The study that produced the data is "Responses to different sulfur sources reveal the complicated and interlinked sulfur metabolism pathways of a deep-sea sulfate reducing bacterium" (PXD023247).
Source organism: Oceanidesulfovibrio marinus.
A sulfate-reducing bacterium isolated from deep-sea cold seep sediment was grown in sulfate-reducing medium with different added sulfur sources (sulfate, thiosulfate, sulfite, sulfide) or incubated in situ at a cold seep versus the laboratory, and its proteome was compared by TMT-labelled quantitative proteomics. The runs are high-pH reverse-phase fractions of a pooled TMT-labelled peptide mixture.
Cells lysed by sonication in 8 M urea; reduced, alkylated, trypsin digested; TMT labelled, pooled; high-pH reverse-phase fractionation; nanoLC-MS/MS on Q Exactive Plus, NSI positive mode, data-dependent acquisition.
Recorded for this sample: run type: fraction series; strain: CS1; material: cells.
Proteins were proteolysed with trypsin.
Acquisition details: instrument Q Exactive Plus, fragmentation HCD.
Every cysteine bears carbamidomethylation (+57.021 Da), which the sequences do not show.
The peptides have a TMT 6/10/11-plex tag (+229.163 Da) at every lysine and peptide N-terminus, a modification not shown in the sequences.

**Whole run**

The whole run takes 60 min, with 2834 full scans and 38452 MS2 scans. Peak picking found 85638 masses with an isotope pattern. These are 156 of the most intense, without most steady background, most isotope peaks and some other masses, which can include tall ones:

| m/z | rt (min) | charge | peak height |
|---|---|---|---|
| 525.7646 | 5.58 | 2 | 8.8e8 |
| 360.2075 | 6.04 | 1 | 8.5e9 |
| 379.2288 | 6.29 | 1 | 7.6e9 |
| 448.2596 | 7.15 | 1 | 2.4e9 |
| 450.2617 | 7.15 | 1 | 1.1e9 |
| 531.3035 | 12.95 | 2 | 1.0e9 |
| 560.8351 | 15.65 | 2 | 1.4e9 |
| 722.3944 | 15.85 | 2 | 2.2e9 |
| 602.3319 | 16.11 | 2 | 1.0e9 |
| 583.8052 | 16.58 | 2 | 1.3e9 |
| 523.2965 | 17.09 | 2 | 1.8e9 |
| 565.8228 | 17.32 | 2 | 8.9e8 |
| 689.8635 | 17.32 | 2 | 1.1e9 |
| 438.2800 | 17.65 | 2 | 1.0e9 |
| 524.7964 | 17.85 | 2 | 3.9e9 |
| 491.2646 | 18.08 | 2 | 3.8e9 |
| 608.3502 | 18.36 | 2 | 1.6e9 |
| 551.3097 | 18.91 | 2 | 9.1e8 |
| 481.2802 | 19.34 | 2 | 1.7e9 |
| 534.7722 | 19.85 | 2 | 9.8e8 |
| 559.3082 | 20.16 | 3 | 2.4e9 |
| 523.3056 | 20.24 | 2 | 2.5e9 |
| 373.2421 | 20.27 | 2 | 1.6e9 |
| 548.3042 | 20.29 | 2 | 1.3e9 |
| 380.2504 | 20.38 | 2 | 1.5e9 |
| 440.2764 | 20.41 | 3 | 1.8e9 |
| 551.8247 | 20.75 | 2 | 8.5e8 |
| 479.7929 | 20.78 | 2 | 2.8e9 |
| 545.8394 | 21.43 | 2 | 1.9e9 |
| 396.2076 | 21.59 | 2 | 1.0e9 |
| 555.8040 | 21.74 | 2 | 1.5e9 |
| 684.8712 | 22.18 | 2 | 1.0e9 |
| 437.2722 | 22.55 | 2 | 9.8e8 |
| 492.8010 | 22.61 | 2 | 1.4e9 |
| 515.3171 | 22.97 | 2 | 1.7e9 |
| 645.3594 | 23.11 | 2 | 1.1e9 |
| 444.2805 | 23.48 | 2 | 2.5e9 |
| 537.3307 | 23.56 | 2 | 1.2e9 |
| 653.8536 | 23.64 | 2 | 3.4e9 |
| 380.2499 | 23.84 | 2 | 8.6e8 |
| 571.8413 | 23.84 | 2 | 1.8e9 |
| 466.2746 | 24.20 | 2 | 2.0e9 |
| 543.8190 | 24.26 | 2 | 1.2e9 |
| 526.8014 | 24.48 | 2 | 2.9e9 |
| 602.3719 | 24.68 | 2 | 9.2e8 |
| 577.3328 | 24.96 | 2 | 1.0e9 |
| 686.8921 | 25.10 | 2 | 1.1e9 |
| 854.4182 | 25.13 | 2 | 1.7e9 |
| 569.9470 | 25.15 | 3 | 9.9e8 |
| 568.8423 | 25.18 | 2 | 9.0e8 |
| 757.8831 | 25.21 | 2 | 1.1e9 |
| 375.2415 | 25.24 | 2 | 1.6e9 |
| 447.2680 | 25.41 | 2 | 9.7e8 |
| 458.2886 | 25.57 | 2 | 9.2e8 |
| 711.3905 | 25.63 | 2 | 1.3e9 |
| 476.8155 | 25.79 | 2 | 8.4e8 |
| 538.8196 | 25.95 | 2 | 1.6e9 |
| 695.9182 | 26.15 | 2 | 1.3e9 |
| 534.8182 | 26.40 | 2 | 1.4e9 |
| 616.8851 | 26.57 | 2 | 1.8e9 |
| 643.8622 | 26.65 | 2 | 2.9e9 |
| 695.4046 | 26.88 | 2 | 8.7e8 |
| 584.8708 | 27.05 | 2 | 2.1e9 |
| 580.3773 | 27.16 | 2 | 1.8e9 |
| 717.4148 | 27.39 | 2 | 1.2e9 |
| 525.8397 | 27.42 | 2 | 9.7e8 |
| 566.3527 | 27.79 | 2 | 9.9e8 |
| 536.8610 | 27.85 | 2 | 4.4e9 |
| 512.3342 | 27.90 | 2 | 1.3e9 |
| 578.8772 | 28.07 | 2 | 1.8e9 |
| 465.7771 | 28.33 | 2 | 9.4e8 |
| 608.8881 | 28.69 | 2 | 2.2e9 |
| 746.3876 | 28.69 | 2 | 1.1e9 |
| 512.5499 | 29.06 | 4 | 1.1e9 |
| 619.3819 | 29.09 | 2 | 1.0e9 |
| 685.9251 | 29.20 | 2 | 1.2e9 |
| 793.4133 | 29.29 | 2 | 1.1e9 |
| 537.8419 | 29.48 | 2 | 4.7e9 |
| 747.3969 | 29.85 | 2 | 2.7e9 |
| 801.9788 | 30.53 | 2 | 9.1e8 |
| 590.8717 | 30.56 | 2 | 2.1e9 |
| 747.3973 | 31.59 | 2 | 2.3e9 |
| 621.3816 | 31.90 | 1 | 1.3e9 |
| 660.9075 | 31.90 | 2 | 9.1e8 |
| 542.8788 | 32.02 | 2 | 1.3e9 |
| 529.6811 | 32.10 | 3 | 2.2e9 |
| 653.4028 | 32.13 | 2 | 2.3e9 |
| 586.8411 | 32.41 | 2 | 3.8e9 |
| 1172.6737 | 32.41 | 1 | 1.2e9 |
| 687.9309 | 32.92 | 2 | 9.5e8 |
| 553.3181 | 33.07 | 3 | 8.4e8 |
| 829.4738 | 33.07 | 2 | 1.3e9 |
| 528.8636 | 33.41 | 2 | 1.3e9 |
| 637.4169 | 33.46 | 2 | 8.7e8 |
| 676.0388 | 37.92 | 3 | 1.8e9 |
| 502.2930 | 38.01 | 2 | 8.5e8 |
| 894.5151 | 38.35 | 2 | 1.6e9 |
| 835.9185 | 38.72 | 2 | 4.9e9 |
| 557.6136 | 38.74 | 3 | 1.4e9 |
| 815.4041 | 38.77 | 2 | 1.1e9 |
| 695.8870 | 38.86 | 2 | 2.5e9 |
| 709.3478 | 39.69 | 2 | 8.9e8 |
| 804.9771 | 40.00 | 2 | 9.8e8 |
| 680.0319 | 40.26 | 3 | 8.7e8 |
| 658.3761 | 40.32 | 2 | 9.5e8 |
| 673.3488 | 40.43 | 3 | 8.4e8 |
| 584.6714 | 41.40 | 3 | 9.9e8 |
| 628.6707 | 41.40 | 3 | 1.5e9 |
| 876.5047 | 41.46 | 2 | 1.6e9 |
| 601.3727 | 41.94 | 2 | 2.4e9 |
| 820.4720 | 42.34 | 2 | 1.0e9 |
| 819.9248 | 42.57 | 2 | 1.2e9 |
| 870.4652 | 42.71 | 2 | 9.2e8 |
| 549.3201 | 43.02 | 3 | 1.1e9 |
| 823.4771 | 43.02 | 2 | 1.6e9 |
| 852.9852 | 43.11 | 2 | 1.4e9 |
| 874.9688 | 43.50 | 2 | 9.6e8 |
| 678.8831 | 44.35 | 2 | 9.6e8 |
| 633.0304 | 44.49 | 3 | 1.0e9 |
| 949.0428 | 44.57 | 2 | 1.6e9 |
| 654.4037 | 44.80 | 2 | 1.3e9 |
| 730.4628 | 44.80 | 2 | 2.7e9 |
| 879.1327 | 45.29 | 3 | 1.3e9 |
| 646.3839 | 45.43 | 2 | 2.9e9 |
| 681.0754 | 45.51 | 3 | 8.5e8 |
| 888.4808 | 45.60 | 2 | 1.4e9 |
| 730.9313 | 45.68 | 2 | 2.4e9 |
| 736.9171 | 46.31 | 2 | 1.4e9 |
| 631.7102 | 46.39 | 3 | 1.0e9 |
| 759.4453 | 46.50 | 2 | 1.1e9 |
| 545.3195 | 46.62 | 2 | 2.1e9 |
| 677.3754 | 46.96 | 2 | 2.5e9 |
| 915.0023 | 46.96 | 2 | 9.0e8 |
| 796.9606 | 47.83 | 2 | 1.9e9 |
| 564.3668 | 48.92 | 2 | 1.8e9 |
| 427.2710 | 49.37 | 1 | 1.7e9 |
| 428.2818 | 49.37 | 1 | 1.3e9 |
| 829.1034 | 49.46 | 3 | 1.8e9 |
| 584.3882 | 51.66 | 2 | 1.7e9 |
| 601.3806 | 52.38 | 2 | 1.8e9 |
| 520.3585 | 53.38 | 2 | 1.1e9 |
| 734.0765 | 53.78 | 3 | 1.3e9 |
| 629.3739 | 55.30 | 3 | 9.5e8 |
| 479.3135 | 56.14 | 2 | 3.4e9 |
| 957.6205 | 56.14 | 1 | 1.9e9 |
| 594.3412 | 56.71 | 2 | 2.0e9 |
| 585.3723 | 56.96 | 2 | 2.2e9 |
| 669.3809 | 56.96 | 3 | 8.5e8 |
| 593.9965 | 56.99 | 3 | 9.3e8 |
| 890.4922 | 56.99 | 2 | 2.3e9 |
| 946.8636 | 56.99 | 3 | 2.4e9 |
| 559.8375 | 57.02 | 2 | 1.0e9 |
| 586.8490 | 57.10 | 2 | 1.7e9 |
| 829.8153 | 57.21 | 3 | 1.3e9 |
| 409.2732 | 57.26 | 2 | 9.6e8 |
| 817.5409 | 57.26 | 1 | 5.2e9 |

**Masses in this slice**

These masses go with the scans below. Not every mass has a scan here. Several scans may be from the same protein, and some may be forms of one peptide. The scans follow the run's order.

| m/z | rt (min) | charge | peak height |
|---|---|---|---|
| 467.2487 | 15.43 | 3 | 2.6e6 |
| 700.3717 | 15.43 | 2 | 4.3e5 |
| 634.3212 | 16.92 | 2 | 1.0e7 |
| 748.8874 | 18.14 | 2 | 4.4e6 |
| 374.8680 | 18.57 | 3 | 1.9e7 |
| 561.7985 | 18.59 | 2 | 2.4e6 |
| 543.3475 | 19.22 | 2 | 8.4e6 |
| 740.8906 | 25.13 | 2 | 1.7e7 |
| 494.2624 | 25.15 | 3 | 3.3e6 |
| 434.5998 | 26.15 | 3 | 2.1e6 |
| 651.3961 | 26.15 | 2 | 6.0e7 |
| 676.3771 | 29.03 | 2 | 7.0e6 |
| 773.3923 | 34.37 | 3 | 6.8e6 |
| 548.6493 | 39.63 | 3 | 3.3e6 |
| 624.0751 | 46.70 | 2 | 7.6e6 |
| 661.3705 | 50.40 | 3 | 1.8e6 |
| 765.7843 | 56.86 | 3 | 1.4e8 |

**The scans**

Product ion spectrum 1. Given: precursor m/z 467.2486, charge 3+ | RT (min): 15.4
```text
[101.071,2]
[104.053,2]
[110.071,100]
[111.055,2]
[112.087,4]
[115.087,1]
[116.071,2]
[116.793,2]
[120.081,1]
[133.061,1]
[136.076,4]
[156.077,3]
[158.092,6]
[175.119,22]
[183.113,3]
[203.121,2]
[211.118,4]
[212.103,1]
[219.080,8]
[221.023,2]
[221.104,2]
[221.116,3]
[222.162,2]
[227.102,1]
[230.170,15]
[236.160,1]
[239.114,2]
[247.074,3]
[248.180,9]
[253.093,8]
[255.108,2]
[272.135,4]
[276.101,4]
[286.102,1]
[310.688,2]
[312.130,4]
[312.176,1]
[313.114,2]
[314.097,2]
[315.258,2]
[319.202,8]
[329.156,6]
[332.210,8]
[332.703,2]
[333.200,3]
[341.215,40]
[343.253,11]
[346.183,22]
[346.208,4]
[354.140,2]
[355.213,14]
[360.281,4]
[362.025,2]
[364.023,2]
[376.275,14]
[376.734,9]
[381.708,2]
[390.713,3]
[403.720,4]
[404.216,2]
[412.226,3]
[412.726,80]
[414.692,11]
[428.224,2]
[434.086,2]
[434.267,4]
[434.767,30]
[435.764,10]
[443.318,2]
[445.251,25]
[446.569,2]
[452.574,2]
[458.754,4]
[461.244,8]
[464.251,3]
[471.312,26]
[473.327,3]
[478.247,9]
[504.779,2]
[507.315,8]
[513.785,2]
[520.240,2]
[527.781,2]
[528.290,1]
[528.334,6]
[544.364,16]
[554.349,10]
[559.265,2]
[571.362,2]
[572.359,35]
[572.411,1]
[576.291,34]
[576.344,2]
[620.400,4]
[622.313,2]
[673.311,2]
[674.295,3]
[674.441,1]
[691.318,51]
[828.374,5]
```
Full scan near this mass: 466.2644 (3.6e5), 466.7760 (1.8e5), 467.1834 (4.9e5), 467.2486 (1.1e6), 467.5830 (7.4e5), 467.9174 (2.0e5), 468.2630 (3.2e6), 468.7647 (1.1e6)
Candidate: LQTHDMVGNR
ID confidence: very strong
Source protein: Malto-oligosyltrehalose trehalohydrolase (treZ, A0ABX6NFE9)
Ions assigned:
175.119: y1
346.183: y3
445.251: y4
576.291: y5
691.318: y6
828.374: y7
414.692: y7^2
343.253: b1
471.312: b2
572.359: b3
355.213: b4^2
412.726: b5^2
478.247: b6^2
527.781: b7^2
158.092: y1-NH3
272.135: y2-NH3
329.156: y3-NH3
428.224: y4-NH3
559.265: y5-NH3
673.311: y6-H2O
674.295: y6-NH3
520.240: y9-H2O^2
554.349: b3-H2O
346.208: b4-H2O^2
403.720: b5-H2O^2
404.216: b5-NH3^2
315.258: a1
443.318: a2
544.364: a3
461.244: prec-H2O^3
211.118: internal TH-CO
219.080: internal DM-CO
221.104: internal TH-H2O
239.114: internal TH
247.074: internal DM
253.093: internal HD
354.140: internal THD
101.071: immonium Q
104.053: immonium M
110.071: immonium H
112.087: immonium R-NH3
230.170: tag ion

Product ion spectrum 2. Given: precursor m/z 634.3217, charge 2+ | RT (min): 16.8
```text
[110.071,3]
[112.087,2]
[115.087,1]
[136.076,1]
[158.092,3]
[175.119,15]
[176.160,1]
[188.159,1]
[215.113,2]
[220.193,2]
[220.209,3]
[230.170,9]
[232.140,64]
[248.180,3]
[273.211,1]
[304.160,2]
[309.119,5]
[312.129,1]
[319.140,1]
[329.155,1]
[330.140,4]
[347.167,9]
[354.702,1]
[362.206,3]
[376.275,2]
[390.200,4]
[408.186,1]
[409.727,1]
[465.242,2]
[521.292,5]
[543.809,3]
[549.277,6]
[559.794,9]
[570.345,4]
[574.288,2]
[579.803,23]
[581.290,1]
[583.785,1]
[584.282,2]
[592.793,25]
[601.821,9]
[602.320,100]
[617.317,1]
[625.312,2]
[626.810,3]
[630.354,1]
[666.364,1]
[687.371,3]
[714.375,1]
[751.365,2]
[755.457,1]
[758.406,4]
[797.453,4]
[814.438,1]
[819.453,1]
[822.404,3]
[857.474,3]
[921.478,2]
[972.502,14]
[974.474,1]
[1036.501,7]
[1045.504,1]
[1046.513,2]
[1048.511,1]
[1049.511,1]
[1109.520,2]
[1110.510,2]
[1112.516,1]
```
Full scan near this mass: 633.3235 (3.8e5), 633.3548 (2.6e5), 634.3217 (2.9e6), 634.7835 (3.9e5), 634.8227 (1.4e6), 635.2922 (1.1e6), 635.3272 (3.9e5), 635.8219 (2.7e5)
Candidate: none found

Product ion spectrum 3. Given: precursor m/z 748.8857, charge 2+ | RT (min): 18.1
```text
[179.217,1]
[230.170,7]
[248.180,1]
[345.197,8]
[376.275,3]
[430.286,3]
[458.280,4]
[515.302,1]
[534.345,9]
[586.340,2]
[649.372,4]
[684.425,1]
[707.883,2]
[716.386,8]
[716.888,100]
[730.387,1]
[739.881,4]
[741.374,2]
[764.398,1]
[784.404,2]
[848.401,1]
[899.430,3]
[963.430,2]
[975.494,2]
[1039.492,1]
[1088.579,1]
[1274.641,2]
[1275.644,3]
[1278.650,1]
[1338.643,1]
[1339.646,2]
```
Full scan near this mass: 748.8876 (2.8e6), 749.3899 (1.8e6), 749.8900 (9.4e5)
Candidate: DIGAM(+15.99)DDSAK
ID confidence: very strong
Source protein: ABC transporter ATP-binding protein (DQK91_20265, A0A6P1ZD68)
Ions assigned:
376.275: y1
534.345: y3
649.372: y4
764.398: y5
1039.492: y8
345.197: b1
458.280: b2
515.302: b3
586.340: b4
848.401: b6
963.430: b7
975.494: y8-CH4SO
1088.579: y9-CH4SO
784.404: b6-CH4SO
899.430: b7-CH4SO
430.286: a2
716.888: prec-CH4SO^2
739.881: prec-H2O^2
230.170: tag ion

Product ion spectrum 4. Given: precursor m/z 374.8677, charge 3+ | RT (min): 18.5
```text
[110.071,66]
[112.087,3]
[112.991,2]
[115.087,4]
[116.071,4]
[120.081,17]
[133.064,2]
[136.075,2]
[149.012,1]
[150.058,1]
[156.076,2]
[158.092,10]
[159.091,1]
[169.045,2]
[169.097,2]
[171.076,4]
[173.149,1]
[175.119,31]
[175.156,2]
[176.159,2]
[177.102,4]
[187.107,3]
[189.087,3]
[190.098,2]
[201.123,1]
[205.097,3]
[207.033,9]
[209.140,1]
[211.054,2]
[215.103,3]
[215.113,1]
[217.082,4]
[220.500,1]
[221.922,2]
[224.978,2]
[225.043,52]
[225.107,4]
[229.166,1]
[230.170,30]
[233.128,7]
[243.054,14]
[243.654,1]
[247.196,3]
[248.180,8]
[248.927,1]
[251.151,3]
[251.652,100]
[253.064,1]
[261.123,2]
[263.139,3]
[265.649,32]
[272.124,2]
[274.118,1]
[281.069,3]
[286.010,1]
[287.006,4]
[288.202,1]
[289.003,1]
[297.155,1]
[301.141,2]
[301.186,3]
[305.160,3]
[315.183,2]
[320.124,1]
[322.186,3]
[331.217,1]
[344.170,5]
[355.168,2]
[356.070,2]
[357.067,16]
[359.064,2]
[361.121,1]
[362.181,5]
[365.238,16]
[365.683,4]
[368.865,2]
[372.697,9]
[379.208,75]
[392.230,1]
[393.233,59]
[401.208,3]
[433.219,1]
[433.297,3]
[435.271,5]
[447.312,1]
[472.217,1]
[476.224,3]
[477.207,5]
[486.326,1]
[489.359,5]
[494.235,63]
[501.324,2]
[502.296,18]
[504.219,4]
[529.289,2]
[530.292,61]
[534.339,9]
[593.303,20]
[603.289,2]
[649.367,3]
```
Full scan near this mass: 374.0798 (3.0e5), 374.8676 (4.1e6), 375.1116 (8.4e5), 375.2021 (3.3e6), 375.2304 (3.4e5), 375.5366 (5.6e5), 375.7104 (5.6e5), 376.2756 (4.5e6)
Candidate: YHVDGFR
ID confidence: very strong
Source protein: Malto-oligosyltrehalose trehalohydrolase (treZ, A0ABX6NFE9)
Ions assigned:
175.119: y1
322.186: y2
379.208: y3
494.235: y4
593.303: y5
297.155: y5^2
365.683: y6^2
393.233: b1
530.292: b2
265.649: b2^2
315.183: b3^2
372.697: b4^2
401.208: b5^2
158.092: y1-NH3
305.160: y2-NH3
362.181: y3-NH3
476.224: y4-H2O
477.207: y4-NH3
365.238: a1
502.296: a2
368.865: prec-H2O^3
177.102: internal GF-CO
187.107: internal VD-CO
205.097: internal GF
215.103: internal VD
272.124: internal VDG
320.124: internal DGF
110.071: immonium H
112.087: immonium R-NH3
120.081: immonium F
136.075: immonium Y
230.170: tag ion

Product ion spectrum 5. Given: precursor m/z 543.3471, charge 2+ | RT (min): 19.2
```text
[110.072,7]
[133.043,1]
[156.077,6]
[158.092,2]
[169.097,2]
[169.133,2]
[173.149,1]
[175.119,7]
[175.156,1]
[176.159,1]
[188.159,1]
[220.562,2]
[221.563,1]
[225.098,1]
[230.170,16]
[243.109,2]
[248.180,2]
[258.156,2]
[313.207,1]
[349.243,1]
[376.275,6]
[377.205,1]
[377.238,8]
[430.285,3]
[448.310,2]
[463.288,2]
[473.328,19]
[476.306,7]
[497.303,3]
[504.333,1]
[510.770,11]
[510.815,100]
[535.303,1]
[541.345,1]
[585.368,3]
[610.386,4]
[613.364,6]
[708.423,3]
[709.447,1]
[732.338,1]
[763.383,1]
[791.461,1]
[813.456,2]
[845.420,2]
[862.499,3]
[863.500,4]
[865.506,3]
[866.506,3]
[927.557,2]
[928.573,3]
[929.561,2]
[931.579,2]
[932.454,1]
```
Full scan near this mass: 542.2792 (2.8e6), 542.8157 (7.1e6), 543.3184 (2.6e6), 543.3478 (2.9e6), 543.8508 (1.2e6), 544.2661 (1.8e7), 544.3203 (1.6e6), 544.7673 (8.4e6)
Candidate: no reliable match

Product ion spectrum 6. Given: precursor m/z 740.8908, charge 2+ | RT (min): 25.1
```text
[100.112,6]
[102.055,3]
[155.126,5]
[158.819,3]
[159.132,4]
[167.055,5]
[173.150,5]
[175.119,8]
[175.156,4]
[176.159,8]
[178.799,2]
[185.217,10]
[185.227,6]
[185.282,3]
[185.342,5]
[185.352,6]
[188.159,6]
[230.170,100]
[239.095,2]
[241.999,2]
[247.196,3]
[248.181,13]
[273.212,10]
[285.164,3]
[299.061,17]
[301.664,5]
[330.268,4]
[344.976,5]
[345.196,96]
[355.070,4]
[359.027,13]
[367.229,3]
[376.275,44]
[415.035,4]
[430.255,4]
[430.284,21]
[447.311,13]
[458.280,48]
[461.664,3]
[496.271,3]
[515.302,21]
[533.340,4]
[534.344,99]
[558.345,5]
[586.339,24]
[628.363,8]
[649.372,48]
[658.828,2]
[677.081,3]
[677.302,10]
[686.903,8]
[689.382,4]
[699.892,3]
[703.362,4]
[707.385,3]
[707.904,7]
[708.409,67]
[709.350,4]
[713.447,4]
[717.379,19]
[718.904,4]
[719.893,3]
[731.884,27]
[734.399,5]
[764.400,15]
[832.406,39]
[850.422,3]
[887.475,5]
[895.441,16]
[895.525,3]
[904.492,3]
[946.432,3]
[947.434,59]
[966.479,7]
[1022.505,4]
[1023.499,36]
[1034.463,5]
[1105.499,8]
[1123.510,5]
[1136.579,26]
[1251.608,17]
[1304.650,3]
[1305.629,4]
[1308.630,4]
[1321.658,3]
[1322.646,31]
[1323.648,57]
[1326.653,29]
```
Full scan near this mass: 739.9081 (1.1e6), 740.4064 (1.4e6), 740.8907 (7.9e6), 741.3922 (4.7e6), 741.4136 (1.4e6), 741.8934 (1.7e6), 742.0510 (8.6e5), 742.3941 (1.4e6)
Compared with scan 3, the neutral mass is about 15.99 Da lighter. Recurring here: that scan's b1, b2, b3, b4, y1, y3, y4 and y5. Moved by the same mass: scan 3's b6 to 832.406, b7 to 947.434, y8 to 1023.499.
Candidate: DIGAMDDSAK
ID confidence: very strong
Source protein: ABC transporter ATP-binding protein (DQK91_20265, A0A6P1ZD68)
Ions assigned:
376.275: y1
447.311: y2
534.344: y3
649.372: y4
764.400: y5
895.441: y6
966.479: y7
1023.499: y8
1136.579: y9
345.196: b1
458.280: b2
515.302: b3
586.339: b4
717.379: b5
832.406: b6
947.434: b7
1034.463: b8
1105.499: b9
430.284: a2
558.345: a4
689.382: a5
731.884: prec-H2O^2
230.170: tag ion

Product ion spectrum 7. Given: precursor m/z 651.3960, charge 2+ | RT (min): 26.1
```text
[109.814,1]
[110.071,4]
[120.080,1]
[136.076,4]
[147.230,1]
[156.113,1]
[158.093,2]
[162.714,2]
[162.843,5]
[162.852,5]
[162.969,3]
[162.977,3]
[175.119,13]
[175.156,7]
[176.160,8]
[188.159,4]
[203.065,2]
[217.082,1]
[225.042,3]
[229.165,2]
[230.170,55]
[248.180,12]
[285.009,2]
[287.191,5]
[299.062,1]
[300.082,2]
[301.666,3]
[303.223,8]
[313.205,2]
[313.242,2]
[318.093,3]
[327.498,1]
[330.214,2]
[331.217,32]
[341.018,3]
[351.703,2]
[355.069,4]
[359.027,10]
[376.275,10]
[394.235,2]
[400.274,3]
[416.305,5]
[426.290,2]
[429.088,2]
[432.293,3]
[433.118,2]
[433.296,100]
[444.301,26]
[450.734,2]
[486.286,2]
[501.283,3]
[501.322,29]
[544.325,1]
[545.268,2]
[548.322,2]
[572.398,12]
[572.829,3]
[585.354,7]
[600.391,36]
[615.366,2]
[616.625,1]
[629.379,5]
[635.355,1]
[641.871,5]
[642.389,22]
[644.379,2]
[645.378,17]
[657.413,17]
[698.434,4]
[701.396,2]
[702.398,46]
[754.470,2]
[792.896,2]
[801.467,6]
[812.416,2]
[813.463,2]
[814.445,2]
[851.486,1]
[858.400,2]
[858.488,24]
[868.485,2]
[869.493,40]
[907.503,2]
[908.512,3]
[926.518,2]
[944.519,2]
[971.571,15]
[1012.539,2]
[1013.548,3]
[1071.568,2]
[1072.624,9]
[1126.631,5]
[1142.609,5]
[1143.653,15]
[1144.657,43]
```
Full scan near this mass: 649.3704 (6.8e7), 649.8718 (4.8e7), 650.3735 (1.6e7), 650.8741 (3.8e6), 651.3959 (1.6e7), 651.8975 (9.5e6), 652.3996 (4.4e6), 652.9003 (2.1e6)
Candidate: TLGVGPDGK
ID confidence: very strong
Source protein: Sorbosone dehydrogenase family protein (E8L03_02330, A0ABX6NDK2)
Ions assigned:
376.275: y1
433.296: y2
548.322: y3
645.378: y4
702.398: y5
351.703: y5^2
801.467: y6
858.488: y7
971.571: y8
486.286: y8^2
331.217: b1
444.301: b2
501.322: b3
600.391: b4
657.413: b5
754.470: b6
869.493: b7
926.518: b8
426.290: b2-H2O
851.486: b7-H2O
303.223: a1
416.305: a2
572.398: a4
642.389: prec-H2O^2
230.170: tag ion

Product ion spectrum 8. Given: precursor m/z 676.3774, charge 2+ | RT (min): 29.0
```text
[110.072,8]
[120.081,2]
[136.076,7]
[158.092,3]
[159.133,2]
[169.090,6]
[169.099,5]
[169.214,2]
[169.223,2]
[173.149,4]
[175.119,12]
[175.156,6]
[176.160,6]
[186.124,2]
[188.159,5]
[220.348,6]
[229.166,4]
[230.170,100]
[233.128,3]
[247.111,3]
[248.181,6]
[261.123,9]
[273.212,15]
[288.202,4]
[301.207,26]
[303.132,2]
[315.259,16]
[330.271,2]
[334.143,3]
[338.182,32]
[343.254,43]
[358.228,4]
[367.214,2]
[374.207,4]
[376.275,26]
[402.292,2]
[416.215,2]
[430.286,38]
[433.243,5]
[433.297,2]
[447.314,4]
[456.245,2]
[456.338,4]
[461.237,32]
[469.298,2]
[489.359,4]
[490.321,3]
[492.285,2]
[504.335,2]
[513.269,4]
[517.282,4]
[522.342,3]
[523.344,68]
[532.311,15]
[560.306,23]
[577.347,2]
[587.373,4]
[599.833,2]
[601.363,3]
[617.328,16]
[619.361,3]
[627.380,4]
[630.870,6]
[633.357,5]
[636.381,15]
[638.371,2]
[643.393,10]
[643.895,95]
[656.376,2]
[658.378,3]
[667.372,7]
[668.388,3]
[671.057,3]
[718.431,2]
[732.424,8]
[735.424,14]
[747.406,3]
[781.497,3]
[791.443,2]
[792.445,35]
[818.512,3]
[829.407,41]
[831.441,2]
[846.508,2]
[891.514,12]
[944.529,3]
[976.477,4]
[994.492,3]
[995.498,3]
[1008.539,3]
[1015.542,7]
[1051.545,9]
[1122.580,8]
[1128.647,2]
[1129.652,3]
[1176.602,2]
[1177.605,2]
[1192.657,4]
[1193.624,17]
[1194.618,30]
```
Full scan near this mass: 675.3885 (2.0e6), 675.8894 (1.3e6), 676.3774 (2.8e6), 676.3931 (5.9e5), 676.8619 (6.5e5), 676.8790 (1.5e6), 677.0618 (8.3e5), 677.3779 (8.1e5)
Candidate: no peptide assigned

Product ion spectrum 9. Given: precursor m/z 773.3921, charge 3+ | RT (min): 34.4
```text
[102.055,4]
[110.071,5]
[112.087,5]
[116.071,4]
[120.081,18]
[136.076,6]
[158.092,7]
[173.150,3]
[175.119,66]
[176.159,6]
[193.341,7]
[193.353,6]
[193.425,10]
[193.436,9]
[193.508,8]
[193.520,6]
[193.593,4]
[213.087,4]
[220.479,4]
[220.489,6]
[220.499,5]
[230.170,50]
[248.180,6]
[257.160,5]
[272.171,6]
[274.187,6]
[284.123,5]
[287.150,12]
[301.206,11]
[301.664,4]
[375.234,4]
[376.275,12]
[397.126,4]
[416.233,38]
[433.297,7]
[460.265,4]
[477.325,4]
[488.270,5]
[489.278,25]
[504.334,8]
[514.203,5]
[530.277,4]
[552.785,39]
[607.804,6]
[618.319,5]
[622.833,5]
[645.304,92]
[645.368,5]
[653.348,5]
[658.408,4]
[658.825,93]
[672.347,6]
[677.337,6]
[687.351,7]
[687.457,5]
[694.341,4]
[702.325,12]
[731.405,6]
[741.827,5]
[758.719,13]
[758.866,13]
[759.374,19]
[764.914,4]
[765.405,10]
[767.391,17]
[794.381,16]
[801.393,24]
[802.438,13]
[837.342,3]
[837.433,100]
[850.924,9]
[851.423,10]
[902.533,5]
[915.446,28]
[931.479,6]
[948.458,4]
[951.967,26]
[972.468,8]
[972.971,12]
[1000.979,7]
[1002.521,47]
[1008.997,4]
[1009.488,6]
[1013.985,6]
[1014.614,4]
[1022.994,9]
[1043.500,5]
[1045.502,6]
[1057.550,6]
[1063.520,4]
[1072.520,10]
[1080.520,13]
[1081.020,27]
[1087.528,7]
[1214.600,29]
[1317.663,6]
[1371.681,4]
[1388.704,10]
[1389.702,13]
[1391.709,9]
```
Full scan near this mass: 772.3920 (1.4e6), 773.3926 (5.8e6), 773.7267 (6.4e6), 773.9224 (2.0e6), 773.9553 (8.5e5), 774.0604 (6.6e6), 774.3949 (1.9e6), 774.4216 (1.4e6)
Candidate: ADNDGVFRPDAEALENTVR
ID confidence: very strong
Source protein: Cation-transporting P-type ATPase (DQK91_12815, A0A6P1ZFU5)
Ions assigned:
175.119: y1
274.187: y2
375.234: y3
489.278: y4
618.319: y5
731.405: y6
802.438: y7
931.479: y8
1002.521: y9
1214.600: y11
607.804: y11^2
837.433: y15^2
951.967: y17^2
1009.488: y18^2
301.206: b1
416.233: b2
530.277: b3
645.304: b4
702.325: b5
801.393: b6
948.458: b7
552.785: b8^2
658.825: b10^2
694.341: b11^2
758.866: b12^2
794.381: b13^2
850.924: b14^2
915.446: b15^2
972.468: b16^2
1022.994: b17^2
1072.520: b18^2
158.092: y1-NH3
257.160: y2-NH3
677.337: y12-NH3^2
1087.528: b8-NH3
1013.985: b17-H2O^2
1063.520: b18-H2O^2
767.391: prec-H2O^3
213.087: internal PD
284.123: internal PDA
460.265: internal GVFR
102.055: immonium E
112.087: immonium R-NH3
120.081: immonium F
230.170: tag ion
759.374: b12^2 13C
851.423: b14^2 13C
972.971: b16^2 13C

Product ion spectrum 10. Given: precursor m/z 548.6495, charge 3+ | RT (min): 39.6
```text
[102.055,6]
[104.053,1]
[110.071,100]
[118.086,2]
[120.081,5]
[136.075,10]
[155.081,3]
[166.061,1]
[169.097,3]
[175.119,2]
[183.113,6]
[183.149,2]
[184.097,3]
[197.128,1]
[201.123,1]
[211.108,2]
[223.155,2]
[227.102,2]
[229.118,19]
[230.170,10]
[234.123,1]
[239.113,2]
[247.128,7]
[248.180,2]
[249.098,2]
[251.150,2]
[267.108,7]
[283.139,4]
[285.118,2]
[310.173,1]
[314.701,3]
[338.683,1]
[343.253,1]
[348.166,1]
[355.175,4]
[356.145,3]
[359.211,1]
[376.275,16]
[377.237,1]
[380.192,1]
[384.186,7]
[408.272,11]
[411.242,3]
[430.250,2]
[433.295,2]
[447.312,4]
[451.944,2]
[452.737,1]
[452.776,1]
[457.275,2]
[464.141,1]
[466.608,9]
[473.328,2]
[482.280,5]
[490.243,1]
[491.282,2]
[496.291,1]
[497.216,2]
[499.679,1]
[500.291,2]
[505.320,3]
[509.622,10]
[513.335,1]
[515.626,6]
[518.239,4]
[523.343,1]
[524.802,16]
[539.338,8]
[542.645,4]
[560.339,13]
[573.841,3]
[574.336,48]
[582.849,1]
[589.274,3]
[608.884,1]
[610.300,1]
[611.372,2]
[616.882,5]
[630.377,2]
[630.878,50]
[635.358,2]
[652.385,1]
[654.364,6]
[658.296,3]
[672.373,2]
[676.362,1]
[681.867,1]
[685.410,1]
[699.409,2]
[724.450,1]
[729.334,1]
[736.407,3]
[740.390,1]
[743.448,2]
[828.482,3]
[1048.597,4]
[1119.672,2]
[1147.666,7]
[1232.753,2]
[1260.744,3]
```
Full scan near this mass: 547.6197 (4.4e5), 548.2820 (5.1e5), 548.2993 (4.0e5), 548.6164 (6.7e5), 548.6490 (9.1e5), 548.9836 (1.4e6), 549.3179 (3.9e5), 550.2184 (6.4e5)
Candidate: RLELYSGVLHEV
ID confidence: very strong
Source protein: ABC transporter ATP-binding protein (DQK91_20265, A0A6P1ZD68)
Ions assigned:
118.086: y1
247.128: y2
384.186: y3
740.390: y7
314.701: b3^2
452.776: b5^2
496.291: b6^2
1048.597: b7
524.802: b7^2
1147.666: b8
574.336: b8^2
1260.744: b9
630.878: b9^2
699.409: b10^2
229.118: y2-H2O
611.372: b3-NH3
724.450: b4-NH3
1119.672: a8
1232.753: a9
542.645: prec-H2O^3
223.155: internal LH-CO
239.113: internal HE-CO
249.098: internal HE-H2O
251.150: internal LH
267.108: internal HE
380.192: internal LHE
102.055: immonium E
110.071: immonium H
136.075: immonium Y
230.170: tag ion

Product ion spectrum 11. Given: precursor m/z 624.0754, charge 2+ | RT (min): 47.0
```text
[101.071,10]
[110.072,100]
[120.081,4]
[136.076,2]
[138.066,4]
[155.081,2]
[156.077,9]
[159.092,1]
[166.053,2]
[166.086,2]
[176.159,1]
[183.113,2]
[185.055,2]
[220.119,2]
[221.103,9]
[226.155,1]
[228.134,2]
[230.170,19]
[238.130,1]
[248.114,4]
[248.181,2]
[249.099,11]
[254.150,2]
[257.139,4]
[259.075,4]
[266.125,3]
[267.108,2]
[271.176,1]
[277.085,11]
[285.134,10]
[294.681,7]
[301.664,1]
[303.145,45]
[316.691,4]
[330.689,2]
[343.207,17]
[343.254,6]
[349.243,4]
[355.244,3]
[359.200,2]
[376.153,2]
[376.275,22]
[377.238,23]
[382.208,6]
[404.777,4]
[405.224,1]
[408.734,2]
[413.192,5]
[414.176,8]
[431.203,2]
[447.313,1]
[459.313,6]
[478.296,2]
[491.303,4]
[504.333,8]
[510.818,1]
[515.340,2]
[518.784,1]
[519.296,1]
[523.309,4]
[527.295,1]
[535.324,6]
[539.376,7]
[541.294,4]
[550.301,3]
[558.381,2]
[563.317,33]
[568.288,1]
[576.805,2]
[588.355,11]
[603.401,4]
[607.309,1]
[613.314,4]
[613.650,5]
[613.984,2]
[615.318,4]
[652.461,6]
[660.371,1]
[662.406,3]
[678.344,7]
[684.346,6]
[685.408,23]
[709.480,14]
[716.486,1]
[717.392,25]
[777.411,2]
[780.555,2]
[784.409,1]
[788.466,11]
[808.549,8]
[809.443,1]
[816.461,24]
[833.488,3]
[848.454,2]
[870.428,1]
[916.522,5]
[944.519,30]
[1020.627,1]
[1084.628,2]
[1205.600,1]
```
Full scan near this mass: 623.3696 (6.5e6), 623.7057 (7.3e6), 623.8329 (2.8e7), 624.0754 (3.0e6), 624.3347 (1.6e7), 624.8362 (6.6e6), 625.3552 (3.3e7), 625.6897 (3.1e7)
Candidate: unidentified
Some peaks fit a peptide that may have been co-isolated: LPVIGVM(+15.99)EVPPDK/3 at m/z 623.37, with y1 376.275, y2 491.303, b3 539.376, y3 588.355, b4 652.461, y4 685.408, b5 709.480, b6 808.549, b8 1084.628

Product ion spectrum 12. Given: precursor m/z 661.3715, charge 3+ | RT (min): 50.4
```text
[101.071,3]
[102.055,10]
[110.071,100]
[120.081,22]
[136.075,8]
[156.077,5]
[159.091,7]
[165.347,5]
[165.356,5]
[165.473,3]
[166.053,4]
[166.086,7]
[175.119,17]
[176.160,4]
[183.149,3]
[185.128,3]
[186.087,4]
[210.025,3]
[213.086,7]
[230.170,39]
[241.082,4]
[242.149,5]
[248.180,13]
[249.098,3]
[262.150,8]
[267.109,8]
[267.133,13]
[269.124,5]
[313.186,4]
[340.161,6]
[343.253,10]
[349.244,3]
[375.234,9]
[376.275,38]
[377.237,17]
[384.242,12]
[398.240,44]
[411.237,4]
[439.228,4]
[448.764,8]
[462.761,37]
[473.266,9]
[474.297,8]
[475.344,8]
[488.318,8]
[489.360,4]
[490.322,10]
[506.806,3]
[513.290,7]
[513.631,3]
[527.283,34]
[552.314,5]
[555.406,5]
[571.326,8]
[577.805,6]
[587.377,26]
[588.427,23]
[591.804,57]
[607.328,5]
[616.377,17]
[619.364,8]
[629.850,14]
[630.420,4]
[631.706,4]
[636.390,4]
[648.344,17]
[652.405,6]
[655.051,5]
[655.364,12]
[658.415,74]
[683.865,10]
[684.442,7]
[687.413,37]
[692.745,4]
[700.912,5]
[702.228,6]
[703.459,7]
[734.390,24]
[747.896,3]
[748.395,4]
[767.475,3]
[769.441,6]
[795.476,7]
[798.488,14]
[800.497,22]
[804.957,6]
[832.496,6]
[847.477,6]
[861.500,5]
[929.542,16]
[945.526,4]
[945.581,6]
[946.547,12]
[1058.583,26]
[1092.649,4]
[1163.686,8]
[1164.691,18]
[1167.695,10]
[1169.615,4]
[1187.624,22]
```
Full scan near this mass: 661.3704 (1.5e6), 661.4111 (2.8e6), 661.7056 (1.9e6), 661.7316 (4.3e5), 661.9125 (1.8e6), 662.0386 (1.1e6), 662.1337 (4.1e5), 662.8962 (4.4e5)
Candidate: LMLAHEEELAQLLSR
ID confidence: very strong
Source protein: Uncharacterized protein (E8L03_20200, A0ABX6NLI5)
Ions assigned:
175.119: y1
262.150: y2
375.234: y3
488.318: y4
616.377: y5
687.413: y6
800.497: y7
929.542: y8
1058.583: y9
1187.624: y10
343.253: b1
474.297: b2
587.377: b3
658.415: b4
795.476: b5
398.240: b5^2
462.761: b6^2
527.283: b7^2
591.804: b8^2
648.344: b9^2
683.865: b10^2
747.896: b11^2
1169.615: y10-H2O
630.420: a4
767.475: a5
655.364: prec-H2O^3
185.128: internal LA
242.149: internal QL
249.098: internal HE-H2O
267.109: internal HE
313.186: internal LAQ
101.071: immonium Q
102.055: immonium E
110.071: immonium H
230.170: tag ion
748.395: b11^2 13C

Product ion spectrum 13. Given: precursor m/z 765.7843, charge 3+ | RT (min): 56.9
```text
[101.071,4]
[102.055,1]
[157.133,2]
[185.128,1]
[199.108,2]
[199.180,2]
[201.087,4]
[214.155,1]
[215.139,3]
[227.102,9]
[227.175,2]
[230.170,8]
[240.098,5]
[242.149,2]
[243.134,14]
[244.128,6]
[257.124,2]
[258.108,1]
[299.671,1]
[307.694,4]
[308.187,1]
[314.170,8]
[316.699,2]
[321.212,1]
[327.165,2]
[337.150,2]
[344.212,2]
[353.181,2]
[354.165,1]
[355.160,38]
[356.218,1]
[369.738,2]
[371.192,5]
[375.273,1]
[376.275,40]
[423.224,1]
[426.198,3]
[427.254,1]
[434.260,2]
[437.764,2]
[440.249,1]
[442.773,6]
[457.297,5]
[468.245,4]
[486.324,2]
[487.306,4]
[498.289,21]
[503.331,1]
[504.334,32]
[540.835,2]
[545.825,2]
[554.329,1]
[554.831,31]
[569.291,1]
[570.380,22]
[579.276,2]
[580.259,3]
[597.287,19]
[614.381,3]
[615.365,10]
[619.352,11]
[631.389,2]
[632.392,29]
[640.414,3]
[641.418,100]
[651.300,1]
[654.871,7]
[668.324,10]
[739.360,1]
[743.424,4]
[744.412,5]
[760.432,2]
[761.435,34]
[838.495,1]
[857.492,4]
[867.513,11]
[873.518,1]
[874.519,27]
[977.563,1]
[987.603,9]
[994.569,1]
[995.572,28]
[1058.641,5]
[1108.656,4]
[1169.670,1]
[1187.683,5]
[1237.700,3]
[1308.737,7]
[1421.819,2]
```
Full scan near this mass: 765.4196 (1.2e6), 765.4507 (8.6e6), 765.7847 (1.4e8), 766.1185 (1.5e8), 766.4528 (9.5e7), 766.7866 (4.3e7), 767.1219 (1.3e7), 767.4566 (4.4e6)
Candidate: NLLAPEQIEAILEQQK
ID confidence: very strong
Source protein: Uncharacterized protein (E8L03_20200, A0ABX6NLI5)
Ions assigned:
376.275: y1
504.334: y2
632.392: y3
316.699: y3^2
761.435: y4
874.519: y5
437.764: y5^2
987.603: y6
1058.641: y7
1187.683: y8
344.212: b1
457.297: b2
570.380: b3
641.418: b4
867.513: b6
995.572: b7
1108.656: b8
1237.700: b9
1308.737: b10
1421.819: b11
486.324: y2-H2O
487.306: y2-NH3
614.381: y3-H2O
615.365: y3-NH3
308.187: y3-NH3^2
743.424: y4-H2O
744.412: y4-NH3
857.492: y5-NH3
1169.670: y8-H2O
977.563: b7-H2O
157.133: internal LA-CO
185.128: internal LA
199.108: internal PE-CO
199.180: internal LL-CO
201.087: internal EA
214.155: internal QI-CO
215.139: internal IE-CO
227.102: internal PE
227.175: internal LL
240.098: internal EQ-H2O
242.149: internal QI
243.134: internal IE
257.124: internal QQ
258.108: internal EQ
314.170: internal IEA
337.150: internal PEQ-H2O
353.181: internal EQI-H2O
355.160: internal PEQ
356.218: internal ILE
371.192: internal EQI
426.198: internal APEQ
427.254: internal IEAI
468.245: internal PEQI
597.287: internal PEQIE
668.324: internal PEQIEA
101.071: immonium Q
102.055: immonium E
230.170: tag ion

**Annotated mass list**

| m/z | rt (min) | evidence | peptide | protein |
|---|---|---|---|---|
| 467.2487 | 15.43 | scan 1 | LQTHDMVGNR | treZ |
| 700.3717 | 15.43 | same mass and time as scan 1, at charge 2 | LQTHDMVGNR | treZ |
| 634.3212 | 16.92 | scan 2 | unknown | - |
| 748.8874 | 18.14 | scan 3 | DIGAM(+15.99)DDSAK | ABC transporter ATP-binding protein (A0A6P1ZD68) |
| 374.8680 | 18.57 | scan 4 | YHVDGFR | treZ |
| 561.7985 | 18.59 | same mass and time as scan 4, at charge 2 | YHVDGFR | treZ |
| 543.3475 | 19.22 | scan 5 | unknown | - |
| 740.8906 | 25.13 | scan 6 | DIGAMDDSAK | ABC transporter ATP-binding protein (A0A6P1ZD68) |
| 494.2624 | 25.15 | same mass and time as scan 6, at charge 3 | DIGAMDDSAK | ABC transporter ATP-binding protein (A0A6P1ZD68) |
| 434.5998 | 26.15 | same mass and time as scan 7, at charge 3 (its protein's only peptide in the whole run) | TLGVGPDGK | Sorbosone dehydrogenase family protein (A0ABX6NDK2) (rests on one peptide) |
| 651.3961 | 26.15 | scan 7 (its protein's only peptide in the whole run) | TLGVGPDGK | Sorbosone dehydrogenase family protein (A0ABX6NDK2) (rests on one peptide) |
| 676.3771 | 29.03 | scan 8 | unknown | - |
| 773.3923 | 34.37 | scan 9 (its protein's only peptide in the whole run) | ADNDGVFRPDAEALENTVR | Cation-transporting P-type ATPase (A0A6P1ZFU5) (rests on one peptide) |
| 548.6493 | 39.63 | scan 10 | RLELYSGVLHEV | ABC transporter ATP-binding protein (A0A6P1ZD68) |
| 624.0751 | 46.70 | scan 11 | unknown | - |
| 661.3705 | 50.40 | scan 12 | LMLAHEEELAQLLSR | Uncharacterized protein (A0ABX6NLI5) |
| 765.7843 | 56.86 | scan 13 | NLLAPEQIEAILEQQK | Uncharacterized protein (A0ABX6NLI5) |

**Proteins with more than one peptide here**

- Scans 1 and 4: 2 peptides of Malto-oligosyltrehalose trehalohydrolase (treZ, A0ABX6NFE9). These scans cover residues 268-274 and 403-412 of its 627 residues.
- Scans 3, 6 and 10: 2 peptides of ABC transporter ATP-binding protein (DQK91_20265, A0A6P1ZD68). These scans cover residues 73-82 and 216-227 of its 227 residues.
- Scans 12 and 13: 2 peptides of Uncharacterized protein (E8L03_20200, A0ABX6NLI5). These scans cover residues 45-60 and 120-134 of its 278 residues.